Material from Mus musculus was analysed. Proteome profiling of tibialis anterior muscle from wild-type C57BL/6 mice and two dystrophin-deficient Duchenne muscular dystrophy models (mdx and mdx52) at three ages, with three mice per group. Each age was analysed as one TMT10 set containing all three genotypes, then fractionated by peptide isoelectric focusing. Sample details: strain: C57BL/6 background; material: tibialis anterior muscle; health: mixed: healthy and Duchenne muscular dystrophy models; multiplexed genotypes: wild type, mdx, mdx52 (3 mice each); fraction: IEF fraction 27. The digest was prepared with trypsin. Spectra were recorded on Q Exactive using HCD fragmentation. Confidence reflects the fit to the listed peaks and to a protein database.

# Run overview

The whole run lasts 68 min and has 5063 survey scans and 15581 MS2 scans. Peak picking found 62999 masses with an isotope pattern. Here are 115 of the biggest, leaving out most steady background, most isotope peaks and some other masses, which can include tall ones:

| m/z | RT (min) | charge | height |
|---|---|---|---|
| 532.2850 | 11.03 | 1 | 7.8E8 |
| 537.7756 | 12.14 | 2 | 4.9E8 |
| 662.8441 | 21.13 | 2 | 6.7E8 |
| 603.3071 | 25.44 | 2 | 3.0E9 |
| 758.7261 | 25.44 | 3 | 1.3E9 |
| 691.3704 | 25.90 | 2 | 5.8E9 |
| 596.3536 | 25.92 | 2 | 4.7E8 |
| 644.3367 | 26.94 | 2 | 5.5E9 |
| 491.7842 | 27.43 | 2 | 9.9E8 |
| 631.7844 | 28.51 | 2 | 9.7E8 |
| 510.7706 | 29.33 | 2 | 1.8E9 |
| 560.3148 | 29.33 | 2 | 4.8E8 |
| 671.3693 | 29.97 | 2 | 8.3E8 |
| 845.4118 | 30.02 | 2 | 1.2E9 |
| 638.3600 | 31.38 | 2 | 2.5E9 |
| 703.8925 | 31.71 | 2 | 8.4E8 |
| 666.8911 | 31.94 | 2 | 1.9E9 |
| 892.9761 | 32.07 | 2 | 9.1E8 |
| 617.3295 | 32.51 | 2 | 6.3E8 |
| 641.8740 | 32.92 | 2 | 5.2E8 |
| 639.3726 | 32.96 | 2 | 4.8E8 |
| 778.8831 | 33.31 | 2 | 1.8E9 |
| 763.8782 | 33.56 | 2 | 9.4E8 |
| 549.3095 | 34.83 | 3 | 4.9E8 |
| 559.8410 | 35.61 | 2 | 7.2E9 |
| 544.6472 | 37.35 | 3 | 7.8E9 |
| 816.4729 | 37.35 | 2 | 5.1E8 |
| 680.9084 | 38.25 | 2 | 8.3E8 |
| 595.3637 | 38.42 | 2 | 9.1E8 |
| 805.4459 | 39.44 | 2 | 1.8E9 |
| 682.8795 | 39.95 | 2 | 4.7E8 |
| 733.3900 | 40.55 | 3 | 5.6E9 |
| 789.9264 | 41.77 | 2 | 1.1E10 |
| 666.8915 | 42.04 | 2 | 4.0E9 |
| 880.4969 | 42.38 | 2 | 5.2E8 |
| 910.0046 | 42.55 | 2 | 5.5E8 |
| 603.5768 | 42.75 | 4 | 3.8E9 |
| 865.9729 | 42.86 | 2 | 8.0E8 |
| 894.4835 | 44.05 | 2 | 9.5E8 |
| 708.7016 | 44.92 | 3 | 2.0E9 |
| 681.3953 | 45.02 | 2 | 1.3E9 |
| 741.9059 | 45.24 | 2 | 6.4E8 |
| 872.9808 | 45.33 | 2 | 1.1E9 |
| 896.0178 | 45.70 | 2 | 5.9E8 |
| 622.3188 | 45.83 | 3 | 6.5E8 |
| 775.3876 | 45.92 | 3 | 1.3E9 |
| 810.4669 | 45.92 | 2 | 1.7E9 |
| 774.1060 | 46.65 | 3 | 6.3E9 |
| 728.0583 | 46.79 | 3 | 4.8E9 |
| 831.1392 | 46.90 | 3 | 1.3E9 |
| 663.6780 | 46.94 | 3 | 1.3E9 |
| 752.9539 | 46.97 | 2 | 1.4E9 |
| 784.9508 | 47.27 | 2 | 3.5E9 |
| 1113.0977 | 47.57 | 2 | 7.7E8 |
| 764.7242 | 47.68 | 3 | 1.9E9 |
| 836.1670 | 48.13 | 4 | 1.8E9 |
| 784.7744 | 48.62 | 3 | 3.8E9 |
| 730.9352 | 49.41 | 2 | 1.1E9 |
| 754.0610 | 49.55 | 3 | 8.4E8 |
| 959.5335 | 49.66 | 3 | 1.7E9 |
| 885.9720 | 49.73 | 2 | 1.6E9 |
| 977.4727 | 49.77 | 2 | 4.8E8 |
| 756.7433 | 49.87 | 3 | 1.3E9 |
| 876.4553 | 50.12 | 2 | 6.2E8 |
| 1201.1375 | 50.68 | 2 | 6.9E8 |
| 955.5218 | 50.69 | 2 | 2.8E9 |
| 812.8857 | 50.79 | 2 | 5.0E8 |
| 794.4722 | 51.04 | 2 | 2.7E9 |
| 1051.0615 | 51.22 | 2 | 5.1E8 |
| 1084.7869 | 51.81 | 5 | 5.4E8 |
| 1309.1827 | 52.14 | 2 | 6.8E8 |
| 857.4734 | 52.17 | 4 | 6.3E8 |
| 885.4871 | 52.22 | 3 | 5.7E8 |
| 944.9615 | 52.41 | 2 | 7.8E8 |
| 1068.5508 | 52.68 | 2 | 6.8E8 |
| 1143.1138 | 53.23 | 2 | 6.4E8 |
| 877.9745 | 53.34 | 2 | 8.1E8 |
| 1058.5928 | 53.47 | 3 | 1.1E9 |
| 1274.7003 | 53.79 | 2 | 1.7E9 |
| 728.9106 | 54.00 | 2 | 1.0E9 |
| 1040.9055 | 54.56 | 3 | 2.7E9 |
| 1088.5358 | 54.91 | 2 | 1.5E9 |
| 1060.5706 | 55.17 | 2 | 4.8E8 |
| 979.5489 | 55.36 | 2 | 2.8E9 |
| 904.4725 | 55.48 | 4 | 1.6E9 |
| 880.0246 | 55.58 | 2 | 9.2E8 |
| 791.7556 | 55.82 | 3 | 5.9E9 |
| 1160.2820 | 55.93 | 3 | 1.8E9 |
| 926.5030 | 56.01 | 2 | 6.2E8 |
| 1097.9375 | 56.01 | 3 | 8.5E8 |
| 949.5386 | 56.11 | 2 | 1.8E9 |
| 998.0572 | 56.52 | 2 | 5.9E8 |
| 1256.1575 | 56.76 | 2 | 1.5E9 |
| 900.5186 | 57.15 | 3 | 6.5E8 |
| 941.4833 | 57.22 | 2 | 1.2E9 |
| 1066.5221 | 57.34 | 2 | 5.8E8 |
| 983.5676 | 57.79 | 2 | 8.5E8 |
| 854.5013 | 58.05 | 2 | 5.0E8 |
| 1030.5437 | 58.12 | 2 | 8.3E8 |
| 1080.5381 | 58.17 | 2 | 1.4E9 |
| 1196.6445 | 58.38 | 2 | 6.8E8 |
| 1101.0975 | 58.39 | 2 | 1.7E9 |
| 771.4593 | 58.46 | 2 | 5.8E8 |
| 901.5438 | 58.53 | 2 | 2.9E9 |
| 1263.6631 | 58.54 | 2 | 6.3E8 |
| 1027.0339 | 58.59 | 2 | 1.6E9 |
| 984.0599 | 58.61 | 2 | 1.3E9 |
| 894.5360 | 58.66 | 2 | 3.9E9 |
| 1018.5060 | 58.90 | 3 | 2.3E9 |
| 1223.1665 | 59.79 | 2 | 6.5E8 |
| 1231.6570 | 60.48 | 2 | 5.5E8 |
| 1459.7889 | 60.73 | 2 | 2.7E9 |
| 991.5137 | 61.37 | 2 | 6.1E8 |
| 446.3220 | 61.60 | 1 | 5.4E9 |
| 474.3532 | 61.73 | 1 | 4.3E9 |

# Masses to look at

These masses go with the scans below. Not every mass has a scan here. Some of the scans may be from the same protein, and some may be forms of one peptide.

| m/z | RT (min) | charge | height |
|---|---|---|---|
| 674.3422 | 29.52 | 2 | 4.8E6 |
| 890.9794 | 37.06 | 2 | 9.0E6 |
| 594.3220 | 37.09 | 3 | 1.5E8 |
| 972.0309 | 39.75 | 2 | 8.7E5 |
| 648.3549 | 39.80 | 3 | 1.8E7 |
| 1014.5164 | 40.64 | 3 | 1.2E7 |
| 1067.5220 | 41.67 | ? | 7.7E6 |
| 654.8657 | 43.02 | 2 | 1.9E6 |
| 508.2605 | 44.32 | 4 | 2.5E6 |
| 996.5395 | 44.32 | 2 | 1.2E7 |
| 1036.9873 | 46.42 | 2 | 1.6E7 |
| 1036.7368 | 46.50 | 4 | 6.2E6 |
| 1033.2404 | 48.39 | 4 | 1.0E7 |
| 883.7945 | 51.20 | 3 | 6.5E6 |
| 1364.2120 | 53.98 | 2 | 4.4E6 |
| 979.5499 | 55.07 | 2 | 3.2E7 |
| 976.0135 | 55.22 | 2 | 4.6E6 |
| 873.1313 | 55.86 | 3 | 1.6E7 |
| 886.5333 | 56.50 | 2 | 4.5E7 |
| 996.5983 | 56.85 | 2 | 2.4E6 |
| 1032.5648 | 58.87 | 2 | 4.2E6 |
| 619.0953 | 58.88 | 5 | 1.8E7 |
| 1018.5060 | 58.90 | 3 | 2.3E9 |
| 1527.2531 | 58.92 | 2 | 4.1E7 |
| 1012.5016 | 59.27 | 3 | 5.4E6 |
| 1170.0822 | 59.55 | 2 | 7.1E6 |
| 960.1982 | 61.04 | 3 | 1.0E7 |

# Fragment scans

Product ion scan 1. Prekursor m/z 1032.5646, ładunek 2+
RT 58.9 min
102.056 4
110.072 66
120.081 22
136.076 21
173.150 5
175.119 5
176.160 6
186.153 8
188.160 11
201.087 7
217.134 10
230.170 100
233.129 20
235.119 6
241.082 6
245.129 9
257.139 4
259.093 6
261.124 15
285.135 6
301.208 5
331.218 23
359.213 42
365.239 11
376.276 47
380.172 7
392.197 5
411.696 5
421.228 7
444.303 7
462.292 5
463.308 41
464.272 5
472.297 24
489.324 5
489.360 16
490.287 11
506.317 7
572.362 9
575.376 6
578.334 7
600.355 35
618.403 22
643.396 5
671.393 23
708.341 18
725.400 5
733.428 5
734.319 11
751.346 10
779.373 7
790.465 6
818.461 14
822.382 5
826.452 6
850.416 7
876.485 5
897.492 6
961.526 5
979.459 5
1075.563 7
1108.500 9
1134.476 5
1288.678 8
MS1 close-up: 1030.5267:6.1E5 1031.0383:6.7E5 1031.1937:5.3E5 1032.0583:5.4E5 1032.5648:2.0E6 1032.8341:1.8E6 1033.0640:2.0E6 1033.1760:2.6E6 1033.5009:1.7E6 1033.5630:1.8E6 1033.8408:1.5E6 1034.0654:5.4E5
Proposed sequence: [TMT6plex]-ELQAFE[Methyl]NIE[Methyl]DEIK[TMT6plex], probability 90%
Source protein: Calsequestrin-1 (Casq1, O09165)
Fragment matches:
ion	m/z
E immonium	102.06
F immonium	120.08
cleaved tag	230.17
a1	331.22
b1	359.21
y1	376.28
a2	444.30
b2	472.30
y2	489.36
a3	572.36
b3	600.36
y3	618.40
a4	643.40
b4	671.39
y4	733.43
a5	790.47
b5	818.46
y5	876.49
b6	961.53
b7	1075.56

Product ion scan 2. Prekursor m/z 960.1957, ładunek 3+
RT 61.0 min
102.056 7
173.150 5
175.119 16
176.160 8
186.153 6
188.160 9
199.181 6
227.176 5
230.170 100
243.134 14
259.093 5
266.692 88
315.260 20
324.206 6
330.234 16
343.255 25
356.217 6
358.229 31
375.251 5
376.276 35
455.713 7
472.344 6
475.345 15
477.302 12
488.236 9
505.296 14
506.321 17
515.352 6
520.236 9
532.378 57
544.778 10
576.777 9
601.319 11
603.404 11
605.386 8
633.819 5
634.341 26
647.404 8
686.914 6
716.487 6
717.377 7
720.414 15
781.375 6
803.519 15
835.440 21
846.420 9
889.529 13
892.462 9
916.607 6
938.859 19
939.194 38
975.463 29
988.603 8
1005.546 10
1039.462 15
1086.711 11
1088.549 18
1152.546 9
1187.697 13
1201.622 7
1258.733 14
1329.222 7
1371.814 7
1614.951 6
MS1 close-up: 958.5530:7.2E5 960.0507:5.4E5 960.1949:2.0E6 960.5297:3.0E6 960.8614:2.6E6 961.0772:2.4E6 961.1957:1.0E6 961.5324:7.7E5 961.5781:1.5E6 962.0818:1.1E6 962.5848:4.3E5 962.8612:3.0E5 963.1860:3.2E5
Proposed sequence: [TMT6plex]-QFEM[Oxidation]EELILELAAQVLEDK[TMT6plex]GV, probability 90%
Source protein: Calsequestrin-1 (Casq1, O09165)
Fragment matches:
ion	m/z
E immonium	102.06
cleaved tag	230.17
y3²⁺	266.69
y4²⁺	324.21
a1	330.23
b1	358.23
a2	477.30
b2	505.30
y3-NH3	515.35
y3	532.38
b3	634.34
y4	647.40
b4-CH4SO	717.38
b4	781.38
b5-CH4SO	846.42
y6	889.53
parent-CH4SO³⁺	938.86
parent-CH4SO³⁺+i	939.19
b6-CH4SO	975.46
y7	988.60
b6	1039.46
b7-CH4SO	1088.55
b7	1152.55
y9	1187.70
y10	1258.73
y11	1371.81

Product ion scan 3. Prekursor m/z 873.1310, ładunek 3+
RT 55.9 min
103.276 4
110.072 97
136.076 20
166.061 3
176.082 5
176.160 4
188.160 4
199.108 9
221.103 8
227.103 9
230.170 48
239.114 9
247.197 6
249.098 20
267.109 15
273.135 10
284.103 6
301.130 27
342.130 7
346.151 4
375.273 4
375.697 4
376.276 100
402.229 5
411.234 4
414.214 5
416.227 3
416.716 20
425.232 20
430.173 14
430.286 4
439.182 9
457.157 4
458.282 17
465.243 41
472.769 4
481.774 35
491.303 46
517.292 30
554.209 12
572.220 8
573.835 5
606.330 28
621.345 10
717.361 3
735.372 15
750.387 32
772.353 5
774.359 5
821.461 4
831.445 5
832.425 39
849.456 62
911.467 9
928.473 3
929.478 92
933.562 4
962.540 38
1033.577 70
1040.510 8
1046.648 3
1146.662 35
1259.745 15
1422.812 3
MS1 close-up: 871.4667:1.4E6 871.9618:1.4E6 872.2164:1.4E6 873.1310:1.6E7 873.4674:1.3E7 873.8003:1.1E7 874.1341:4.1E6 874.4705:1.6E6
Proposed sequence: [TMT6plex]-K[Succinyl]YEVLALLYHEPPEDDK[TMT6plex], probability 90%
Source protein: Calsequestrin-1 (Casq1, O09165)
Fragment matches:
ion	m/z
H immonium	110.07
Y immonium	136.08
internal EP-CO	199.11
internal EP	227.10
cleaved tag	230.17
internal HE-CO	239.11
internal HE-H2O	249.10
internal HE	267.11
internal YH-CO	273.14
internal YH	301.13
internal PED	342.13
b3²⁺	375.70
y1	376.28
internal LYH	414.21
b4-H2O²⁺	416.23
y5²⁺	416.72
b4²⁺	425.23
internal YHE	430.17
a1	430.29
internal PPED	439.18
internal PEDD	457.16
b1	458.28
y6²⁺	465.24
b5-H2O²⁺	472.77
b5²⁺	481.77
y2	491.30
b6²⁺	517.29
internal PPEDD	554.21
b7²⁺	573.84
y3	606.33
b2	621.35
y4-H2O	717.36
y4	735.37
b3	750.39
a4	821.46
b4-H2O	831.45
y5	832.43
b4	849.46
y6-H2O	911.47
y6	929.48
b5	962.54
b6	1033.58
y7-H2O	1040.51
b7	1146.66
b8	1259.75
b9	1422.81

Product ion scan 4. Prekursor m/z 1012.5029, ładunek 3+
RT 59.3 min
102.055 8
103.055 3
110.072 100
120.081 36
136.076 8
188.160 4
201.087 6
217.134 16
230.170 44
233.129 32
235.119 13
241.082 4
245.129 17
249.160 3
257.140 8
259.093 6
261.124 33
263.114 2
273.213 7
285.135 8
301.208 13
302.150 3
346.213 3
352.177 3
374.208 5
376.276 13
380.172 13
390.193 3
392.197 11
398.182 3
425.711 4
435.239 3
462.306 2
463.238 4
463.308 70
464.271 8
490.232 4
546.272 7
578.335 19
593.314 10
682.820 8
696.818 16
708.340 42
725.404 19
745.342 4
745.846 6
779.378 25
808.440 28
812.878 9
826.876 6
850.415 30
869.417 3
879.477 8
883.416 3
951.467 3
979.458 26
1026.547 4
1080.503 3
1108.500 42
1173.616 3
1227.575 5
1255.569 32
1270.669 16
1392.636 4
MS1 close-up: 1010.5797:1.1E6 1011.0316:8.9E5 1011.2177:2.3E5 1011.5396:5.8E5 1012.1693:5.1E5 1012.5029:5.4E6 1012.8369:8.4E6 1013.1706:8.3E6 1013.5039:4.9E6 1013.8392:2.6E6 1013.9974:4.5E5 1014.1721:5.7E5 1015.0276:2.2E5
Proposed sequence: [TMT6plex]-AYEDAAEEFHPYIPFFAT[Dehydrated]FDSK[TMT6plex], probability 90%
Source protein: Calsequestrin-1 (Casq1, O09165)
Fragment matches:
ion	m/z
E immonium	102.06
H immonium	110.07
F immonium	120.08
Y immonium	136.08
internal AE	201.09
internal PF-CO	217.13
cleaved tag	230.17
internal PY-CO	233.13
internal HP	235.12
internal EE-H2O	241.08
internal PF	245.13
internal FH-CO	257.14
internal EE	259.09
internal PY	261.12
a1	273.21
internal FH	285.14
b1	301.21
internal FAT[Dehydrated]	302.15
internal PYI	374.21
y1	376.28
internal PFF	392.20
internal HPY	398.18
y2	463.31
b2	464.27
internal PFFAT[Dehydrated]	546.27
y3	578.34
b3	593.31
b10²⁺	696.82
b4	708.34
y4	725.40
b11²⁺	745.34
b11²⁺+i	745.85
b5	779.38
y5	808.44
b12²⁺	826.88
b6	850.42
y6	879.48
b13²⁺	883.42
a7	951.47
b7	979.46
y7	1026.55
a8	1080.50
b8	1108.50
y8	1173.62
a9	1227.58
b9	1255.57
y9	1270.67
b10	1392.64

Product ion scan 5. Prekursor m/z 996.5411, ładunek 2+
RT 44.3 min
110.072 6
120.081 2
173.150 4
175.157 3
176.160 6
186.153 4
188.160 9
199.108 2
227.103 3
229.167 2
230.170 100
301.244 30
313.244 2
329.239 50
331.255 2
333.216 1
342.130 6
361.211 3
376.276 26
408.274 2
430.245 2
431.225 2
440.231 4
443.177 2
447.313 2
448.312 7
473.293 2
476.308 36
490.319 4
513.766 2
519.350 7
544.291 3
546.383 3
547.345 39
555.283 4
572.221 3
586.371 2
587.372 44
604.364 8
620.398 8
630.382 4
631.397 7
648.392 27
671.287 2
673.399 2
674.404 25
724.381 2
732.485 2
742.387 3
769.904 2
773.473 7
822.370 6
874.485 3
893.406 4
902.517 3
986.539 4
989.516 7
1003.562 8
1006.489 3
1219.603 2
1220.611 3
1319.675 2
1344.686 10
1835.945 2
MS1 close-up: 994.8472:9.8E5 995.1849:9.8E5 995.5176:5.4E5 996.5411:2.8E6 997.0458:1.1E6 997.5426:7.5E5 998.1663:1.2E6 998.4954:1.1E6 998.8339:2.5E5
Proposed sequence: [TMT6plex]-VFATPEDTEVSPNK[TMT6plex], probability 99%
Source protein: Basal cell adhesion molecule (Bcam, Q9R069)
Fragment matches:
ion	m/z
F immonium	120.08
internal TP	199.11
internal PE	227.10
cleaved tag	230.17
a1	301.24
b1	329.24
internal PED	342.13
y1	376.28
internal TPED	443.18
a2	448.31
y2-NH3	473.29
b2	476.31
y2	490.32
a3	519.35
b3	547.35
internal PEDTE	572.22
y3	587.37
a4	620.40
b4-H2O	630.38
b4	648.39
internal PEDTEV	671.29
y4	674.40
y5	773.47
b6	874.49
y6	902.52
y7-NH3	986.54
b7	989.52
y7	1003.56
b9	1219.60
b9+i	1220.61
y10	1344.69

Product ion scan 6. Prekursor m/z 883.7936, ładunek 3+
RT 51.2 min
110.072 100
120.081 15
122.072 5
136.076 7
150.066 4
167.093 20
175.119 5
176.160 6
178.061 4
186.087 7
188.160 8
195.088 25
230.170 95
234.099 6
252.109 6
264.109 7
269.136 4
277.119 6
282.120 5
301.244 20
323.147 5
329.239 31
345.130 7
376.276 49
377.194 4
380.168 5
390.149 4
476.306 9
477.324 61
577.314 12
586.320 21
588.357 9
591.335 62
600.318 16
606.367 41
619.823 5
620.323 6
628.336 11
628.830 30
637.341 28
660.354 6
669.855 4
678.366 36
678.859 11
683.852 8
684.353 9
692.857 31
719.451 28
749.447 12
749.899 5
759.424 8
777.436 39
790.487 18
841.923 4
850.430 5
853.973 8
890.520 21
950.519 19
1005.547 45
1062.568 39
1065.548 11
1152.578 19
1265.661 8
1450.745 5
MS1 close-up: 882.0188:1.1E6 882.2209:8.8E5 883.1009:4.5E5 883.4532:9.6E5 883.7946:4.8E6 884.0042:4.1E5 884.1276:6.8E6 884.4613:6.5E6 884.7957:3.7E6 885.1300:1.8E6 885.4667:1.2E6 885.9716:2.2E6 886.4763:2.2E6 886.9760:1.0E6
Proposed sequence: [TMT6plex]-VFDSVLDGHGQLSDC[Carbamidomethyl]ALETK[TMT6plex], probability 99%
Source protein: F-box/WD repeat-containing protein 5 (Fbxw5, Q9QXW2)
Fragment matches:
ion	m/z
H immonium	110.07
F immonium	120.08
internal GH-CO	167.09
internal GQ	186.09
internal GH	195.09
cleaved tag	230.17
internal GHG	252.11
a1	301.24
internal HGQ	323.15
b1	329.24
y1	376.28
internal GHGQ	380.17
b2	476.31
y2	477.32
y3-H2O	588.36
b3	591.34
b9²⁺	600.32
y3	606.37
b10-H2O²⁺	619.82
b10-H2O²⁺+i	620.32
b10²⁺	628.83
b4-H2O	660.35
b4	678.37
b11-H2O²⁺	683.85
b11-H2O²⁺+i	684.35
b11²⁺	692.86
y4	719.45
b5-H2O	759.42
b5	777.44
y5	790.49
b14-NH3²⁺	841.92
b14²⁺	850.43
b6	890.52
y6	950.52
b7	1005.55
b8	1062.57
y7	1065.55
y8	1152.58
y9	1265.66
y11	1450.75

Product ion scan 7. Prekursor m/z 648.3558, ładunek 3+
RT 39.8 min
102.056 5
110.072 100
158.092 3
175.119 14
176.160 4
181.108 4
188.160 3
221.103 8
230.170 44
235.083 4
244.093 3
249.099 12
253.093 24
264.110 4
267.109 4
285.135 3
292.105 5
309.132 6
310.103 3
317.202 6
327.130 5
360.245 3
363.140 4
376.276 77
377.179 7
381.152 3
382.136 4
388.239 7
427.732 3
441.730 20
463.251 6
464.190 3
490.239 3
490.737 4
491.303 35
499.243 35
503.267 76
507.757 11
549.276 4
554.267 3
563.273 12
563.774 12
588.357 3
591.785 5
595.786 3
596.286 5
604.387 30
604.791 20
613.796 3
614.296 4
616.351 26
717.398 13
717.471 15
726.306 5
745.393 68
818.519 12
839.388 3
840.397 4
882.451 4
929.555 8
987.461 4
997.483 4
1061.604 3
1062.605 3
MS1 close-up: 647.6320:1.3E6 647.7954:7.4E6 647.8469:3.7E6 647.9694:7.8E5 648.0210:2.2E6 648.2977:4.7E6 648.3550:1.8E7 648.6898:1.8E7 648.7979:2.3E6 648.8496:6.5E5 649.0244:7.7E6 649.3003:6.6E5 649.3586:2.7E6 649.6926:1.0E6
Proposed sequence: [TMT6plex]-SADLEHDQTLLDK[TMT6plex], probability 99%
Source protein: CLIP-associating protein 1 (Clasp1, Q80TV8)
Fragment matches:
ion	m/z
E immonium	102.06
H immonium	110.07
cleaved tag	230.17
internal DQ	244.09
internal EH-H2O	249.10
internal HD	253.09
internal EH	267.11
b1	317.20
a2	360.25
y1	376.28
internal HDQ	381.15
internal EHD	382.14
b2	388.24
b6²⁺	441.73
b7-H2O²⁺	490.24
y2	491.30
b7²⁺	499.24
b3	503.27
b8-H2O²⁺	554.27
b8²⁺	563.27
b8²⁺+i	563.77
a4	588.36
y3	604.39
b9-H2O²⁺	604.79
b9²⁺	613.80
b9²⁺+i	614.30
b4	616.35
a5	717.40
y4	717.47
b5	745.39
y5	818.52
b6	882.45
y6-NH3	929.56
b7	997.48
y7	1061.60
y7+i	1062.61

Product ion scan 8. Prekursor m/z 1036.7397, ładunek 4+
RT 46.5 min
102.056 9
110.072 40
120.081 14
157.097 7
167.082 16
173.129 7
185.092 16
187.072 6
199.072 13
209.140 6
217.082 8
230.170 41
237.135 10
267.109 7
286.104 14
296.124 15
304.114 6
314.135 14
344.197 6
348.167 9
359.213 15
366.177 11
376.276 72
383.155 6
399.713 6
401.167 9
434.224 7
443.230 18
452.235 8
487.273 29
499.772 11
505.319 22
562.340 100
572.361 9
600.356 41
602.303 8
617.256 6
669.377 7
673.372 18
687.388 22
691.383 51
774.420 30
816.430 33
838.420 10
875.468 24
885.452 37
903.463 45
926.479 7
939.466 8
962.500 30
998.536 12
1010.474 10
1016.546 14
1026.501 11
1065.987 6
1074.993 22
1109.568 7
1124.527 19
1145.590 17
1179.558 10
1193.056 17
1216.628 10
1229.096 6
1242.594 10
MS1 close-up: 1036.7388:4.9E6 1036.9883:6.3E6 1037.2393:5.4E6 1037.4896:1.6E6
Proposed sequence: [TMT6plex]-EQLSESIEASGEETYHEVHVPSESSFSTM[Oxidation]EGEK[TMT6plex], probability 99%
Source protein: Isoform 3 of Titin (Ttn, A2ASS6-3)
Fragment matches:
ion	m/z
E immonium	102.06
H immonium	110.07
F immonium	120.08
internal PS-CO	157.10
internal PS-H2O	167.08
internal PS	185.09
internal GE	187.07
internal SE-H2O	199.07
internal VH-CO	209.14
internal SE	217.08
cleaved tag	230.17
internal VH	237.14
internal HE	267.11
internal SES-H2O	286.10
internal PSE-H2O	296.12
internal SES	304.11
internal PSE	314.14
internal HEV-H2O	348.17
b1	359.21
internal HEV	366.18
y1	376.28
internal PSES	401.17
b2	487.27
y2	505.32
y3	562.34
a3	572.36
b3	600.36
b4-H2O	669.38
y4-H2O	673.37
b4	687.39
y4	691.38
y5-CH4SO	774.42
b5	816.43
y5	838.42
a6	875.47
b6-H2O	885.45
b6	903.46
y6	939.47
y7-CH4SO	962.50
b7-H2O	998.54
b16²⁺	1010.47
b7	1016.55
y7	1026.50
b17-H2O²⁺	1065.99
b17²⁺	1074.99
y8-CH4SO	1109.57
b18²⁺	1124.53
b8	1145.59
b19²⁺	1193.06
b9	1216.63
b20²⁺	1242.59

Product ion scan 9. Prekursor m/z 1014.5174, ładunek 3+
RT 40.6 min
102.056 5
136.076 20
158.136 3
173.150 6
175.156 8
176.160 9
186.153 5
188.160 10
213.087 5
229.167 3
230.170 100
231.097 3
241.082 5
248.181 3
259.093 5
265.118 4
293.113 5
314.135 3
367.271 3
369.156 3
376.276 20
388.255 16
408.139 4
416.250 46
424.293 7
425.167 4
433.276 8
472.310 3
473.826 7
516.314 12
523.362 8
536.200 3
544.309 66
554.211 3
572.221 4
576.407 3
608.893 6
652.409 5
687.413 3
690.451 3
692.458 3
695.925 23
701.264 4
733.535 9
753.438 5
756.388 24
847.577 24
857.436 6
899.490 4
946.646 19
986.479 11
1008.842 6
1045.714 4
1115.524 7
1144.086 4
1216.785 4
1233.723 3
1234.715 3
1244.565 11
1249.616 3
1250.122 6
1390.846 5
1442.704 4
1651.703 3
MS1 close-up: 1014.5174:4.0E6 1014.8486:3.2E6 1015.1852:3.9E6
Proposed sequence: [TMT6plex]-WQPDTEEEYEDSSGNVVNK[TMT6plex]K[TMT6plex], probability 99%
Source protein: Splicing factor 3A subunit 3 (Sf3a3, Q9D554)
Fragment matches:
ion	m/z
E immonium	102.06
Y immonium	136.08
internal PD	213.09
cleaved tag	230.17
internal TE	231.10
internal EE-H2O	241.08
internal EE	259.09
internal EY-CO	265.12
internal EY	293.11
internal PDT	314.14
y2²⁺	367.27
y1	376.28
a1	388.26
internal YED	408.14
b1	416.25
y3²⁺	424.29
internal NK[TMT6plex]	472.31
y4²⁺	473.83
a2	516.31
y5²⁺	523.36
b2	544.31
internal PDTEE	572.22
y7²⁺	608.89
y8²⁺	652.41
y9-NH3²⁺	687.41
y9²⁺	695.93
internal PDTEEE	701.26
y2	733.54
y10²⁺	753.44
b4	756.39
y3	847.58
b5	857.44
y12²⁺	899.49
y4	946.65
b6	986.48
parent-NH3³⁺	1008.84
y5	1045.71
b7	1115.52
y7	1216.79
b8	1244.57
y18²⁺	1249.62
y18²⁺+i	1250.12
y9	1390.85
b11	1651.70

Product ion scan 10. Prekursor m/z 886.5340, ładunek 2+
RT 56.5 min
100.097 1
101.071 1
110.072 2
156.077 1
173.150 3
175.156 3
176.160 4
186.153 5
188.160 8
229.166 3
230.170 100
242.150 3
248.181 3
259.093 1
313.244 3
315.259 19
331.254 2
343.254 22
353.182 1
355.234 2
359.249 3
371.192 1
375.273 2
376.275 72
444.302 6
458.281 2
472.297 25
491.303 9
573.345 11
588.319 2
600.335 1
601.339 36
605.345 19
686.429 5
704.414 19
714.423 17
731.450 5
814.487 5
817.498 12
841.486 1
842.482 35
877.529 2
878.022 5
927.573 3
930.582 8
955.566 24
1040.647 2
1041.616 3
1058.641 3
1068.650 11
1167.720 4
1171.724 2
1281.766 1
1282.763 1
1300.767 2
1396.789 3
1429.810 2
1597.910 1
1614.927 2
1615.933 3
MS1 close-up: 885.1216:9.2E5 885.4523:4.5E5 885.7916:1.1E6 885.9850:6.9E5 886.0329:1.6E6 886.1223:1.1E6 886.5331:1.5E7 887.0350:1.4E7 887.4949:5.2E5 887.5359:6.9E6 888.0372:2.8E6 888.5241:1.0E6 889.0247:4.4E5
Proposed sequence: [TMT6plex]-IEELQLIVNDK[TMT6plex], probability 99%
Source protein: 26S proteasome regulatory subunit 8 (Psmc5, P62196)
Fragment matches:
ion	m/z
Q immonium	101.07
cleaved tag	230.17
internal LQ	242.15
internal EE	259.09
a1	315.26
b1	343.25
internal ELQ-H2O	353.18
internal LQL	355.23
y1-NH3	359.25
internal ELQ	371.19
y1	376.28
a2	444.30
b2	472.30
y2	491.30
a3	573.35
y3-NH3	588.32
b3	601.34
y3	605.35
a4	686.43
y4	704.41
b4	714.42
a5	814.49
y5	817.50
b5	842.48
parent-H2O²⁺	877.53
parent-NH3²⁺	878.02
a6	927.57
y6	930.58
b6	955.57
y7-NH3	1041.62
y7	1058.64
b7	1068.65
b8	1167.72
y8	1171.72
b9	1281.77
y9-H2O	1282.76
y9	1300.77
b10	1396.79
y10	1429.81

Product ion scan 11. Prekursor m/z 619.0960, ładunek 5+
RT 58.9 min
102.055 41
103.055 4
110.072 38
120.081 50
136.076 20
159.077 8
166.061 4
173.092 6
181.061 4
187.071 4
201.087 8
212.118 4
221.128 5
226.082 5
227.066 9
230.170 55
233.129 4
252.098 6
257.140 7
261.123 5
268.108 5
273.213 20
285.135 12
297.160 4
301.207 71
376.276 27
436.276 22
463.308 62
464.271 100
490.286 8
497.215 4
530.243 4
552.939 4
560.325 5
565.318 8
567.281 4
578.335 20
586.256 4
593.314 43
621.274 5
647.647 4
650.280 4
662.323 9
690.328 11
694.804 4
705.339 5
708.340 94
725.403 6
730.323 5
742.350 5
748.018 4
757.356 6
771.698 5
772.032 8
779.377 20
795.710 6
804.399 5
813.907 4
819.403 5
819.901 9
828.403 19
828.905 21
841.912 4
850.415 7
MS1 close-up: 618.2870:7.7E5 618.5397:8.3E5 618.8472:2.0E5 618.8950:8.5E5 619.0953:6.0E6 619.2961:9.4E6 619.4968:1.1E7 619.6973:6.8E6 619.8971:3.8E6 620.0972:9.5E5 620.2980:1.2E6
Proposed sequence: [TMT6plex]-AYEDAAEEFHPYIPFFATFDSK[TMT6plex] + a calcium ion in place of two protons (+37.947 Da) (site open), probability 40%
Source protein: Calsequestrin-1 (Casq1, O09165), if the peptide is right
Fragment matches:
ion	m/z
E immonium	102.06
H immonium	110.07
F immonium	120.08
Y immonium	136.08
internal DA-CO	159.08
internal AT	173.09
internal DA	187.07
cleaved tag	230.17
internal PY-CO	233.13
internal FH-CO	257.14
internal PY	261.12
a1	273.21
internal FH	285.14
b1	301.21
y1	376.28
a2	436.28
y2	463.31
b2	464.27
y3-H2O	560.33
a3	565.32
y3	578.34
b3	593.31
b4-H2O	690.33
b4	708.34
y4	725.40
y16³⁺	748.02
y17³⁺	771.70
y17³⁺+i	772.03
b5	779.38
b6	850.42

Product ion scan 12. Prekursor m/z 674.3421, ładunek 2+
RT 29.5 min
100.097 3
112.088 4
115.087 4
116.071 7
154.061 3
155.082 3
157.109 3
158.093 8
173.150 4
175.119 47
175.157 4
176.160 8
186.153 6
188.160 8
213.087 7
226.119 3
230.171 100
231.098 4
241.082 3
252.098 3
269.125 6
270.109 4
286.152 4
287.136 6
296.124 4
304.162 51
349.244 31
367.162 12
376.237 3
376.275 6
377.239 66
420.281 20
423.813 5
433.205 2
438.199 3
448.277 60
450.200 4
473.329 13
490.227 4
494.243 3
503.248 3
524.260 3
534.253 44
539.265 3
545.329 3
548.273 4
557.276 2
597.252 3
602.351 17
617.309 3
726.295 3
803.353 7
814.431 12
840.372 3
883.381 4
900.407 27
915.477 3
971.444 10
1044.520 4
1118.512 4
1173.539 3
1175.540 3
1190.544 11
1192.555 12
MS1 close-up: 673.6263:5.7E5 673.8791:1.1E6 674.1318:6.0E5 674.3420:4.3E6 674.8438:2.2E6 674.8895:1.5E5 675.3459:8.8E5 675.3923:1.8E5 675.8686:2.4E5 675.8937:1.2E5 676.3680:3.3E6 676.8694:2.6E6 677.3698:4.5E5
Proposed sequence: [TMT6plex]-FAPGPDTEER, probability 99%
Source protein: Thiamine-triphosphatase (Thtpa, Q8JZL3)
Fragment matches:
ion	m/z
R-NH3 immonium	112.09
internal PG	155.08
y1-H2O	157.11
y1-NH3	158.09
y1	175.12
internal PD	213.09
internal APG	226.12
cleaved tag	230.17
internal TE	231.10
internal GPD	270.11
y2-H2O	286.15
y2-NH3	287.14
y2	304.16
a1	349.24
internal PGPD	367.16
b1	377.24
a2	420.28
y3	433.21
b2	448.28
y4	534.25
b3	545.33
internal PGPDTE	597.25
b4	602.35
y7	803.35
b6	814.43
y8-NH3	883.38
y8	900.41
b7	915.48
y9	971.44
b8	1044.52

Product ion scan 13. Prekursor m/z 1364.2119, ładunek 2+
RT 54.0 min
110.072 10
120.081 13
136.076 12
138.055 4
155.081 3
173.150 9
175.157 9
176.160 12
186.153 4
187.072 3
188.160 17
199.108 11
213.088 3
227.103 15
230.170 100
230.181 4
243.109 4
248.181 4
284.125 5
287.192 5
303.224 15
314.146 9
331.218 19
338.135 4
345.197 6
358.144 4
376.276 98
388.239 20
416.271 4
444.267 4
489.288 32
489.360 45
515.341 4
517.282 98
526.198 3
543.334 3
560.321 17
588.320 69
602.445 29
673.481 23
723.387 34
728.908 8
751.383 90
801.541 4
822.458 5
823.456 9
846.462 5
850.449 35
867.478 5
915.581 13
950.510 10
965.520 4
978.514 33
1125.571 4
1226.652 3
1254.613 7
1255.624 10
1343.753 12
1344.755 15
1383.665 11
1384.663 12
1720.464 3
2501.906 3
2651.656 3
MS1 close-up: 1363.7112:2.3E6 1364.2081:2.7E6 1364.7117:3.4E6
Proposed sequence: [TMT6plex]-TGEAYVQFEEPEMANQALLK[TMT6plex] with an M+1 precursor, probability 99%
Source protein: G-rich sequence factor 1 (Grsf1, Q8C5Q4)
Fragment matches:
ion	m/z
F immonium	120.08
Y immonium	136.08
internal GE	187.07
internal EP-CO	199.11
internal EP	227.10
cleaved tag	230.17
internal NQ	243.11
a1	303.22
internal ANQ	314.15
b1	331.22
internal PEM	358.14
y1	376.28
b2	388.24
a3	489.29
y2	489.36
b3	517.28
a4	560.32
b4	588.32
y3	602.45
y4	673.48
a5	723.39
b5	751.38
y5	801.54
a6	822.46
a6+i	823.46
b6	850.45
y6	915.58
a7	950.51
b7	978.51
b8	1125.57
b9	1254.61
b9+i	1255.62
y10	1343.75
y10+i	1344.76
b10	1383.67
b10+i	1384.66

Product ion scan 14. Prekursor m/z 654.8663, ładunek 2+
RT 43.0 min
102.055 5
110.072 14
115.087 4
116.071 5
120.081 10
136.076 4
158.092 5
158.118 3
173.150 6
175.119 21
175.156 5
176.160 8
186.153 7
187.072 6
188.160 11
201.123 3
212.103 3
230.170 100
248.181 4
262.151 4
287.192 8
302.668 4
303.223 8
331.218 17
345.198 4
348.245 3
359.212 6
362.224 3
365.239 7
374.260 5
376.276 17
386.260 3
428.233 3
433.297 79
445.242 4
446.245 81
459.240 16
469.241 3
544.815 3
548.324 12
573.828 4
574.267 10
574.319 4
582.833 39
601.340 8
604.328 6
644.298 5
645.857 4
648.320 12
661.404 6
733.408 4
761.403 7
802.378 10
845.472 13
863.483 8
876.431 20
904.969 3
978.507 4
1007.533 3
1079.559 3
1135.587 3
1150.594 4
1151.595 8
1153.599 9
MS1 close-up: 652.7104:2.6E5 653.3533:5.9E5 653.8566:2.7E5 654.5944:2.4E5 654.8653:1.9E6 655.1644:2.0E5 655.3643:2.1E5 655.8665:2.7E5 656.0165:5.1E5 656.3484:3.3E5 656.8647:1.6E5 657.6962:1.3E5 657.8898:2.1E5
Proposed sequence: [TMT6plex]-TDW[Oxidation]LDGK[TMT6plex], probability 90%
Source protein: Peptidyl-prolyl cis-trans isomerase F, mitochondrial (Ppif, Q99KR7) (or a close relative)
Fragment matches:
ion	m/z
cleaved tag	230.17
a1	303.22
b1	331.22
y1	376.28
b2-H2O	428.23
y2	433.30
b2	446.25
y3	548.32
parent-H2O²⁺	645.86
b3	648.32
y4	661.40
a4	733.41
b4	761.40
y5-H2O	845.47
y5	863.48
b5	876.43
y6	978.51

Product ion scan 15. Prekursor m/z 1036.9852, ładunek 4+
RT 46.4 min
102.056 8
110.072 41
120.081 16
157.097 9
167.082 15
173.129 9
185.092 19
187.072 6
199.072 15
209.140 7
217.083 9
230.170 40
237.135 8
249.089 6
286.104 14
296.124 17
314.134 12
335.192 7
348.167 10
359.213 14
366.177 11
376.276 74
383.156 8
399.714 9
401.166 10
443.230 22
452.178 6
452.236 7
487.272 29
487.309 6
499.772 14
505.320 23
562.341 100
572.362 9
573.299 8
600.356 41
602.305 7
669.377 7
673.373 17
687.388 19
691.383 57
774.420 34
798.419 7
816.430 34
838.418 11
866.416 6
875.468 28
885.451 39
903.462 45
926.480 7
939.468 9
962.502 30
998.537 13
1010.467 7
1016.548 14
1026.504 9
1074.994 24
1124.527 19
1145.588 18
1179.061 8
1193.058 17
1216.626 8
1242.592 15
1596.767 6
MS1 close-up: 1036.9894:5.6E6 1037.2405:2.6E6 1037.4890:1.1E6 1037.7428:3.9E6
Proposed sequence: [TMT6plex]-EQLSESIEASGEETYHEVHVPSESSFSTM[Oxidation]EGEK[TMT6plex] with an M+1 precursor, probability 99%
Source protein: Isoform 3 of Titin (Ttn, A2ASS6-3)
Fragment matches:
ion	m/z
E immonium	102.06
H immonium	110.07
F immonium	120.08
internal PS-CO	157.10
internal PS-H2O	167.08
internal PS	185.09
internal GE	187.07
internal SE-H2O	199.07
internal VH-CO	209.14
internal SE	217.08
cleaved tag	230.17
internal VH	237.14
internal TM[Oxidation]	249.09
internal PSE-H2O	296.12
internal PSE	314.13
internal HEV-H2O	348.17
b1	359.21
internal HEV	366.18
y1	376.28
internal PSES	401.17
b2	487.27
y2-H2O	487.31
y2	505.32
y3	562.34
a3	572.36
b3	600.36
b4-H2O	669.38
y4-H2O	673.37
b4	687.39
y4	691.38
y5-CH4SO	774.42
b5-H2O	798.42
b5	816.43
y5	838.42
a6	875.47
b6-H2O	885.45
b6	903.46
y6	939.47
y7-CH4SO	962.50
b7-H2O	998.54
b16²⁺	1010.47
b7	1016.55
y7	1026.50
b17²⁺	1074.99
b18²⁺	1124.53
b8	1145.59
b19²⁺	1193.06
b9	1216.63
b20²⁺	1242.59
y13-CH4SO	1596.77

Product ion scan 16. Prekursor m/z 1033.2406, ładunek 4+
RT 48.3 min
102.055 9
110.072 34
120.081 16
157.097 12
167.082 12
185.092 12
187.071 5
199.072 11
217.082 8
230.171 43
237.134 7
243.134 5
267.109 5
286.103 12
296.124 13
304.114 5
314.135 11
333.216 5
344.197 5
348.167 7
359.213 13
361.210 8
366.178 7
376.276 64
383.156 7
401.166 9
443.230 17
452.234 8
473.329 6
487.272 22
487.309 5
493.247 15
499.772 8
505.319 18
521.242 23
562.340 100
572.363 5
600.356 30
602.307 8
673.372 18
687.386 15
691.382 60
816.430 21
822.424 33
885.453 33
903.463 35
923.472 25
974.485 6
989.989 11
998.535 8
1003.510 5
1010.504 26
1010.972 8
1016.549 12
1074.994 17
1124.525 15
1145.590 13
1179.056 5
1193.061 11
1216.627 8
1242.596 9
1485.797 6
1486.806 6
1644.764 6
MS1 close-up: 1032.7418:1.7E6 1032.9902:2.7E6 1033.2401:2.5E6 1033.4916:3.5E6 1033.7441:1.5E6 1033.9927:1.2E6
Proposed sequence: [TMT6plex]-EQLSESIEASGEETYHEVHVPSESSFSTMEGEK[TMT6plex] with an M+2 precursor, probability 99%
Source protein: Isoform 3 of Titin (Ttn, A2ASS6-3)
Fragment matches:
ion	m/z
E immonium	102.06
H immonium	110.07
F immonium	120.08
internal PS-CO	157.10
internal PS-H2O	167.08
internal PS	185.09
internal GE	187.07
internal SE-H2O	199.07
internal SE	217.08
cleaved tag	230.17
internal VH	237.13
internal IE	243.13
internal HE	267.11
internal SES-H2O	286.10
internal PSE-H2O	296.12
internal SES	304.11
internal PSE	314.14
internal HEV-H2O	348.17
b1	359.21
internal HEV	366.18
y1	376.28
internal PSES	401.17
b2	487.27
y2-H2O	487.31
y2	505.32
y3	562.34
a3	572.36
b3	600.36
y4-H2O	673.37
b4	687.39
y4	691.38
b5	816.43
y5	822.42
b6-H2O	885.45
b6	903.46
y6	923.47
b7-H2O	998.54
y7	1010.50
b7	1016.55
b17²⁺	1074.99
b18²⁺	1124.53
b8	1145.59
b19²⁺	1193.06
b9	1216.63
b20²⁺	1242.60
y13	1644.76

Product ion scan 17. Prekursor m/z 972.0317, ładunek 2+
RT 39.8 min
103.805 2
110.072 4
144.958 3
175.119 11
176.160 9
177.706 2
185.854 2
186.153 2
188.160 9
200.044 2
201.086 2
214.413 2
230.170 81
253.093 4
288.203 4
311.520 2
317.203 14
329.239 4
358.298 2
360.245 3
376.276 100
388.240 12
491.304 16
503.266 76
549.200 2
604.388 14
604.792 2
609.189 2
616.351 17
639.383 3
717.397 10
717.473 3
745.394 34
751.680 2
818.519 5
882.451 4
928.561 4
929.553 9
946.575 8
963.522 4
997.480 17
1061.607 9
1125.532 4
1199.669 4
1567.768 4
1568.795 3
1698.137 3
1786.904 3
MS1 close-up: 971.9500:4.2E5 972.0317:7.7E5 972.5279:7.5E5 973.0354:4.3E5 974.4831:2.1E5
The same neutral mass as scan 7, in a different charge state and at about the same time. Recurring here: scan 7's b6, b7, y1, y2, y3, y4, y5 and y7.
Proposed sequence: [TMT6plex]-SADLEHDQTLLDK[TMT6plex], probability 99%
Source protein: CLIP-associating protein 1 (Clasp1, Q80TV8)
Fragment matches:
ion	m/z
H immonium	110.07
cleaved tag	230.17
internal HD	253.09
b1	317.20
a2	360.25
y1	376.28
b2	388.24
y2	491.30
b3	503.27
y3	604.39
b9-H2O²⁺	604.79
b4	616.35
a5	717.40
y4	717.47
b5	745.39
y5	818.52
b6	882.45
y6-H2O	928.56
y6-NH3	929.55
y6	946.58
parent-NH3²⁺	963.52
b7	997.48
y7	1061.61
b8	1125.53

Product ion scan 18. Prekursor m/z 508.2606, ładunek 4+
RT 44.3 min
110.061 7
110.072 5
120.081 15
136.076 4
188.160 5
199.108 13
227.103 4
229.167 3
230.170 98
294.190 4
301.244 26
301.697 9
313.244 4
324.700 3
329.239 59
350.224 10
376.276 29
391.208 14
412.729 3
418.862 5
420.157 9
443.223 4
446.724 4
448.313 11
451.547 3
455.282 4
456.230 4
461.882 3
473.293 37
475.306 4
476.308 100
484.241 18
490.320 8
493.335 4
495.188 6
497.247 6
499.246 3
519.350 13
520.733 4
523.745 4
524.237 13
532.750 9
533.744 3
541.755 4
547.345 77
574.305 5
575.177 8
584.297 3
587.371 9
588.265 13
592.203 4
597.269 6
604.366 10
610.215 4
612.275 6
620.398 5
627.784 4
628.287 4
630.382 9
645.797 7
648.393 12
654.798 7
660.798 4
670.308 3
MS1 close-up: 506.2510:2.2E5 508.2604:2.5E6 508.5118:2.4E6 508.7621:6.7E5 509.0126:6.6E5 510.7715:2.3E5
Compared with scan 5, the neutral mass is about 37.95 Da heavier. Shared peaks include that scan's b1, b2, b3, b4, y1, y2 and y3.
Proposed sequence: [TMT6plex]-VFATPEDTEVSPNK[TMT6plex] plus a calcium ion in place of two protons (+37.947 Da), site not determined, probability 90%
Source protein: Basal cell adhesion molecule (Bcam, Q9R069)
Fragment matches:
ion	m/z
F immonium	120.08
internal TP	199.11
internal PE	227.10
cleaved tag	230.17
y3²⁺	294.19
a1	301.24
b1	329.24
y1	376.28
a2	448.31
y2-NH3	473.29
b2	476.31
y2	490.32
a3	519.35
b3	547.35
y3	587.37
a4	620.40
b4-H2O	630.38
b4	648.39

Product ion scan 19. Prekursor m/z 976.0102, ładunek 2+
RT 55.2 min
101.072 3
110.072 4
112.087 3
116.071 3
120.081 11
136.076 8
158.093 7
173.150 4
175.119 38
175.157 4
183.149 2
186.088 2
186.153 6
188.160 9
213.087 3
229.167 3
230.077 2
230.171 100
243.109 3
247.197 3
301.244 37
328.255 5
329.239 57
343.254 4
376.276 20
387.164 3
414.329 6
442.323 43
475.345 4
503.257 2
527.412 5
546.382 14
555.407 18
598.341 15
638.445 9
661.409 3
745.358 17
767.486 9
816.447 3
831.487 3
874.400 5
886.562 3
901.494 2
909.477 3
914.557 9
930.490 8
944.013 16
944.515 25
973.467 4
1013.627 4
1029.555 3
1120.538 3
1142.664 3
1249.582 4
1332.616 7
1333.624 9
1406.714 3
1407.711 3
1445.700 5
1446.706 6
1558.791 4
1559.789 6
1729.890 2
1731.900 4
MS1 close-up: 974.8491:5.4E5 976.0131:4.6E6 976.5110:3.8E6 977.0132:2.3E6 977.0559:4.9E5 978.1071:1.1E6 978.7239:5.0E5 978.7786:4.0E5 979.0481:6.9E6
Proposed sequence: [TMT6plex]-VLLM[Oxidation]EFVEGGQVNDR, probability 99%
Source protein: AarF domain-containing protein kinase 1 (Adck1, Q9D0L4)
Fragment matches:
ion	m/z
Q immonium	101.07
R-NH3 immonium	112.09
F immonium	120.08
y1-NH3	158.09
y1	175.12
internal GQ	186.09
internal ND	230.08
cleaved tag	230.17
internal GGQ	243.11
a1	301.24
b1	329.24
y3-NH3	387.16
a2	414.33
b2	442.32
y4	503.26
a3	527.41
b3	555.41
b4-CH4SO	638.45
y7	745.36
b5-CH4SO	767.49
b5	831.49
y8	874.40
b6-CH4SO	914.56
parent-CH4SO²⁺	944.01
parent-CH4SO²⁺+i	944.52
y9	973.47
b7-CH4SO	1013.63
y10	1120.54
b8-CH4SO	1142.66
y11	1249.58
y12-CH4SO	1332.62
y12-CH4SO+i	1333.62
y13-CH4SO	1445.70
y13-CH4SO+i	1446.71
y14-CH4SO	1558.79
y14-CH4SO+i	1559.79

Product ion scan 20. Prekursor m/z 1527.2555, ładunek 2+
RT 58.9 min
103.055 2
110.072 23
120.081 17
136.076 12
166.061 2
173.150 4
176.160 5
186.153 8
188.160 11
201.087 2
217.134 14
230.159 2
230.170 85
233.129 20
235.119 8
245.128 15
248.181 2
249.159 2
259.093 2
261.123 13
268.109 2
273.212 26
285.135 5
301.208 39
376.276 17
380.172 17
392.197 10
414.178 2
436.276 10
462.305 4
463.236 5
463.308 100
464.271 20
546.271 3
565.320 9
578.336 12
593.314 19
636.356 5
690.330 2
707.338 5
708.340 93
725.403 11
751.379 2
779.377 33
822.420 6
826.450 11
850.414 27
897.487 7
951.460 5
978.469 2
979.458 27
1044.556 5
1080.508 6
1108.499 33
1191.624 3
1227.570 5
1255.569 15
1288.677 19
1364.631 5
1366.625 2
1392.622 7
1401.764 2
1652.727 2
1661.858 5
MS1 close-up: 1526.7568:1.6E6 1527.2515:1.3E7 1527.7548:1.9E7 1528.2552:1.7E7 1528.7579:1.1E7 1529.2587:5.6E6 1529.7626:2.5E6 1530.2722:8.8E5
Against scan 4, the neutral mass is about 18.01 Da heavier. The peaks in common include that scan's b7, b8, b9, b10, y1, y2, y3 and y4. Moved by the same mass: scan 4's y5 to 826.45, y6 to 897.49, y7 to 1044.56, y8 to 1191.62, y9 to 1288.68.
Proposed sequence: [TMT6plex]-AYEDAAEEFHPYIPFFATFDSK[TMT6plex], probability 99%
Source protein: Calsequestrin-1 (Casq1, O09165)
Fragment matches:
ion	m/z
H immonium	110.07
F immonium	120.08
Y immonium	136.08
internal AE	201.09
internal PF-CO	217.13
cleaved tag	230.17
internal PY-CO	233.13
internal HP	235.12
internal PF	245.13
internal EE	259.09
internal PY	261.12
a1	273.21
internal FH	285.14
b1	301.21
y1	376.28
internal PFF	392.20
internal EFH	414.18
a2	436.28
internal PFFA	463.24
y2	463.31
b2	464.27
a3	565.32
y3	578.34
b3	593.31
b4-H2O	690.33
b4	708.34
y4	725.40
a5	751.38
b5	779.38
a6	822.42
y5	826.45
b6	850.41
y6	897.49
a7	951.46
b7	979.46
y7	1044.56
a8	1080.51
b8	1108.50
y8	1191.62
a9	1227.57
b9	1255.57
y9	1288.68
a10	1364.63
b10	1392.62
y10	1401.76

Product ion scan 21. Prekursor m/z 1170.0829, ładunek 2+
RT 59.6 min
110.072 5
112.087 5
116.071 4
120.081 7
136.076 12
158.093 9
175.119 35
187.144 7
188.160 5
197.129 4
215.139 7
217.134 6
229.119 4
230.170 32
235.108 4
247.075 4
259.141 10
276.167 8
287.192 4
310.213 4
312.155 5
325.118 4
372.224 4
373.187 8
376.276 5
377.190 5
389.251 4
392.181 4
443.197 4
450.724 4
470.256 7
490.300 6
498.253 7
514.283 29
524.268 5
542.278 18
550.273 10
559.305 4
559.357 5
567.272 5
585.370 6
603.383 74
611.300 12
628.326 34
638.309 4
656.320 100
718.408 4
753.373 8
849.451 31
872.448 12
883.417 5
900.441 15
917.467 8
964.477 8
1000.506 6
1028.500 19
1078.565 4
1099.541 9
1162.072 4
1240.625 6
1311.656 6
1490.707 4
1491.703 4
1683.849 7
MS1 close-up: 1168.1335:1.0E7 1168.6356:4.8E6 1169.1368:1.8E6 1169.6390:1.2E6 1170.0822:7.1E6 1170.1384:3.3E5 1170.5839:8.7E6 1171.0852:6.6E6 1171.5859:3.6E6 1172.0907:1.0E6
Proposed sequence: [TMT6plex]-GD[Dehydrated]GTNPFQAYLDMDLTLTR, probability 70% / [TMT6plex]-GDGT[Dehydrated]NPFQAYLDMDLTLTR, probability 15%
The doubt is over which residue is modified.
Source protein: Reticulon-2 (Rtn2, O70622)
Fragment matches, taking the likeliest candidate:
ion	m/z
R-NH3 immonium	112.09
F immonium	120.08
Y immonium	136.08
y1-NH3	158.09
y1	175.12
internal LT-CO	187.14
internal LT-H2O	197.13
internal LT	215.14
internal LD	229.12
cleaved tag	230.17
internal AY	235.11
internal DM	247.08
y2-NH3	259.14
y2	276.17
b1	287.19
y3-NH3	372.22
internal PFQ	373.19
y3	389.25
internal YLD	392.18
y4	490.30
a4	514.28
b4-H2O	524.27
b4	542.28
y5-H2O	585.37
y5	603.38
a5	628.33
b5-H2O	638.31
b5	656.32
y6	718.41
b6	753.37
y7	849.45
a7	872.45
b7-NH3	883.42
b7	900.44
y8	964.48
a8	1000.51
b8	1028.50
b9	1099.54
y10	1240.63
y11	1311.66
b12	1490.71
b12+i	1491.70
y14	1683.85

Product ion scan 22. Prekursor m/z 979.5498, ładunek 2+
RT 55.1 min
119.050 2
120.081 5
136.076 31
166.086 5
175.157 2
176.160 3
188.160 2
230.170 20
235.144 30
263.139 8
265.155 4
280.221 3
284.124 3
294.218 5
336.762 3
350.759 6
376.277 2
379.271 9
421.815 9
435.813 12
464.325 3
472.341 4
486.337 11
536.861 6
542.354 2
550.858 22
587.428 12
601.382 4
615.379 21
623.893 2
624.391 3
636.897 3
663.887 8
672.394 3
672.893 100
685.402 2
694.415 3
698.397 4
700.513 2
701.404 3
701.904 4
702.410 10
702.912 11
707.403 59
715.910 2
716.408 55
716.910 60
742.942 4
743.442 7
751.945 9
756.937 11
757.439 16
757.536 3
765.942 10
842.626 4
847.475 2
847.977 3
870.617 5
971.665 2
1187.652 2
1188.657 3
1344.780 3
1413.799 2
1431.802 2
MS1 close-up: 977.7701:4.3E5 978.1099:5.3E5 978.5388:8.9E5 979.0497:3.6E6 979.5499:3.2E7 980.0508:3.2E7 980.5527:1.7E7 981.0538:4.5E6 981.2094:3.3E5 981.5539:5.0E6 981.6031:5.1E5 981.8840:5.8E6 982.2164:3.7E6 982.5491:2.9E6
Proposed sequence: [TMT6plex]-K[TMT6plex]LGLTEEDSVYVF, probability 99%
Source protein: Calsequestrin-1 (Casq1, O09165)
Fragment matches:
ion	m/z
F immonium	120.08
Y immonium	136.08
y1	166.09
cleaved tag	230.17
internal VY-CO	235.14
internal VY	263.14
y2	265.16
b6²⁺	550.86
b1	587.43
b7²⁺	615.38
b8-H2O²⁺	663.89
b8²⁺	672.89
b2	700.51
b9-H2O²⁺	707.40
b9²⁺	716.41
b9²⁺+i	716.91
b10-H2O²⁺	756.94
b10-H2O²⁺+i	757.44
b3	757.54
b10²⁺	765.94
a4	842.63
b11²⁺	847.48
b11²⁺+i	847.98
b4	870.62
b5	971.67
b8	1344.78
b9-H2O	1413.80
b9	1431.80

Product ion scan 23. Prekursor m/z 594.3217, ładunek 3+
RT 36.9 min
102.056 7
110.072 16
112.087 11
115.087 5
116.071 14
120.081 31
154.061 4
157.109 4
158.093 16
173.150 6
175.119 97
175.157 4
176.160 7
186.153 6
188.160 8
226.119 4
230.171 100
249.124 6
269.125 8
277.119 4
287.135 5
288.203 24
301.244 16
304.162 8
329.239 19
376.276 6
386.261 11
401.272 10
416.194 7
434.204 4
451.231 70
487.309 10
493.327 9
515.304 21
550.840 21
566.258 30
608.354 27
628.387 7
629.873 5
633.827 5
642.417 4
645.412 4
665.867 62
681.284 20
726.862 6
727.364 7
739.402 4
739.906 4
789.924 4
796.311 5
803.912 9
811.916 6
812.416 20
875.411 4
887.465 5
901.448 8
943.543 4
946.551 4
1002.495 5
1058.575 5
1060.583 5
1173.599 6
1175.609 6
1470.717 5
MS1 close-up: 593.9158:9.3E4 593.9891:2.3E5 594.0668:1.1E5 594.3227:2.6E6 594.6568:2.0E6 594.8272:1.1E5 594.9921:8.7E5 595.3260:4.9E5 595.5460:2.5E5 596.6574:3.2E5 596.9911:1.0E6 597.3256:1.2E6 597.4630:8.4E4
Proposed sequence: [TMT6plex]-VGELK[TMT6plex]DDDFER, probability 99%
Source protein: Dual specificity mitogen-activated protein kinase kinase 2 (Map2k2, Q63932)
Fragment matches:
ion	m/z
E immonium	102.06
R-NH3 immonium	112.09
F immonium	120.08
y1-H2O	157.11
y1-NH3	158.09
y1	175.12
y3²⁺	226.12
cleaved tag	230.17
internal FE-CO	249.12
internal FE	277.12
y2-NH3	287.14
a1	301.24
y2	304.16
b1	329.24
b2	386.26
y3-NH3	434.20
y3	451.23
a3	487.31
b5²⁺	493.33
b3	515.30
b6²⁺	550.84
y4	566.26
b7²⁺	608.35
b4	628.39
y8²⁺	633.83
b8²⁺	665.87
y5	681.28
y10²⁺	726.86
y10²⁺+i	727.36
b9²⁺	739.40
b9²⁺+i	739.91
y6	796.31

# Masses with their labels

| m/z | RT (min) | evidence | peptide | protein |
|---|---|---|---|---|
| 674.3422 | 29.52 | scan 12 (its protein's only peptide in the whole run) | [TMT6plex]-FAPGPDTEER | Thtpa (rests on one peptide) |
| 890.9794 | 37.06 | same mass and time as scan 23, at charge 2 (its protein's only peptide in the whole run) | [TMT6plex]-VGELK[TMT6plex]DDDFER | Map2k2 (rests on one peptide) |
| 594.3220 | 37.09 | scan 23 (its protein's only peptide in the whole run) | [TMT6plex]-VGELK[TMT6plex]DDDFER | Map2k2 (rests on one peptide) |
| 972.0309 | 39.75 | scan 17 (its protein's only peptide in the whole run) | [TMT6plex]-SADLEHDQTLLDK[TMT6plex] | Clasp1 (rests on one peptide) |
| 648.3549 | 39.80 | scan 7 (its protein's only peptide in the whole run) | [TMT6plex]-SADLEHDQTLLDK[TMT6plex] | Clasp1 (rests on one peptide) |
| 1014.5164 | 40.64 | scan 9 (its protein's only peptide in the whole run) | [TMT6plex]-WQPDTEEEYEDSSGNVVNK[TMT6plex]K[TMT6plex] | Sf3a3 (rests on one peptide) |
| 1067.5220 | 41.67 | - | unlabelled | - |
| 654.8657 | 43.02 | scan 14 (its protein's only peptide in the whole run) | [TMT6plex]-TDW[Oxidation]LDGK[TMT6plex] | Ppif (or a close relative) (rests on one peptide) |
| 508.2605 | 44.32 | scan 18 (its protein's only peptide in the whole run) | [TMT6plex]-VFATPEDTEVSPNK[TMT6plex], carrying a calcium ion in place of two protons (+37.947 Da) at an undetermined site | Bcam (rests on one peptide) |
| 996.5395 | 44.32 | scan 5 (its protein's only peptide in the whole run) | [TMT6plex]-VFATPEDTEVSPNK[TMT6plex] | Bcam (rests on one peptide) |
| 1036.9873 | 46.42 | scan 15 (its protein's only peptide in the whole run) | [TMT6plex]-EQLSESIEASGEETYHEVHVPSESSFSTM[Oxidation]EGEK[TMT6plex] with an M+1 precursor | Ttn (rests on one peptide) |
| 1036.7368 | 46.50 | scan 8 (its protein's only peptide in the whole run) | [TMT6plex]-EQLSESIEASGEETYHEVHVPSESSFSTM[Oxidation]EGEK[TMT6plex] | Ttn (rests on one peptide) |
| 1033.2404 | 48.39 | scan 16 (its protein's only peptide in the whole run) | [TMT6plex]-EQLSESIEASGEETYHEVHVPSESSFSTMEGEK[TMT6plex] with an M+2 precursor | Ttn (rests on one peptide) |
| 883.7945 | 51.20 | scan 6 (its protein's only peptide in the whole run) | [TMT6plex]-VFDSVLDGHGQLSDC[Carbamidomethyl]ALETK[TMT6plex] | Fbxw5 (rests on one peptide) |
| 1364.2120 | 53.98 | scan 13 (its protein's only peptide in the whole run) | [TMT6plex]-TGEAYVQFEEPEMANQALLK[TMT6plex] with an M+1 precursor | Grsf1 (rests on one peptide) |
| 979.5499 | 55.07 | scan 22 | [TMT6plex]-K[TMT6plex]LGLTEEDSVYVF | Casq1 |
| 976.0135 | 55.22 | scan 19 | [TMT6plex]-VLLM[Oxidation]EFVEGGQVNDR | Adck1 |
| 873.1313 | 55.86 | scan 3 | [TMT6plex]-K[Succinyl]YEVLALLYHEPPEDDK[TMT6plex] | Casq1 |
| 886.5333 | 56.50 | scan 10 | [TMT6plex]-IEELQLIVNDK[TMT6plex] | Psmc5 |
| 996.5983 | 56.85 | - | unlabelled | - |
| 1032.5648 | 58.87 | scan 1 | [TMT6plex]-ELQAFE[Methyl]NIE[Methyl]DEIK[TMT6plex] | Casq1 |
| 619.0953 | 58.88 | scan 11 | [TMT6plex]-AYEDAAEEFHPYIPFFATFDSK[TMT6plex] with a calcium ion in place of two protons (+37.947 Da); the site is not settled (only a guess) | Casq1, if the peptide is right |
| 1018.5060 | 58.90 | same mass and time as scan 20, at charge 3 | [TMT6plex]-AYEDAAEEFHPYIPFFATFDSK[TMT6plex] | Casq1 |
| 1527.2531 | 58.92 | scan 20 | [TMT6plex]-AYEDAAEEFHPYIPFFATFDSK[TMT6plex] | Casq1 |
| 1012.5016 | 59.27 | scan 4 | [TMT6plex]-AYEDAAEEFHPYIPFFAT[Dehydrated]FDSK[TMT6plex] | Casq1 |
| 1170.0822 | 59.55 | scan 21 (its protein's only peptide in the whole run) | [TMT6plex]-GD[Dehydrated]GTNPFQAYLDMDLTLTR (site uncertain) | Rtn2 (rests on one peptide) |
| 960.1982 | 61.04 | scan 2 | [TMT6plex]-QFEM[Oxidation]EELILELAAQVLEDK[TMT6plex]GV | Casq1 |

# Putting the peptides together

- Scans 1, 2, 3, 4, 20 and 22: 5 peptides of Calsequestrin-1 (Casq1, O09165). These scans cover residues 63-79, 84-104, 120-132, 169-181 and 196-217 of its 405 residues. Scan 11 may belong here too.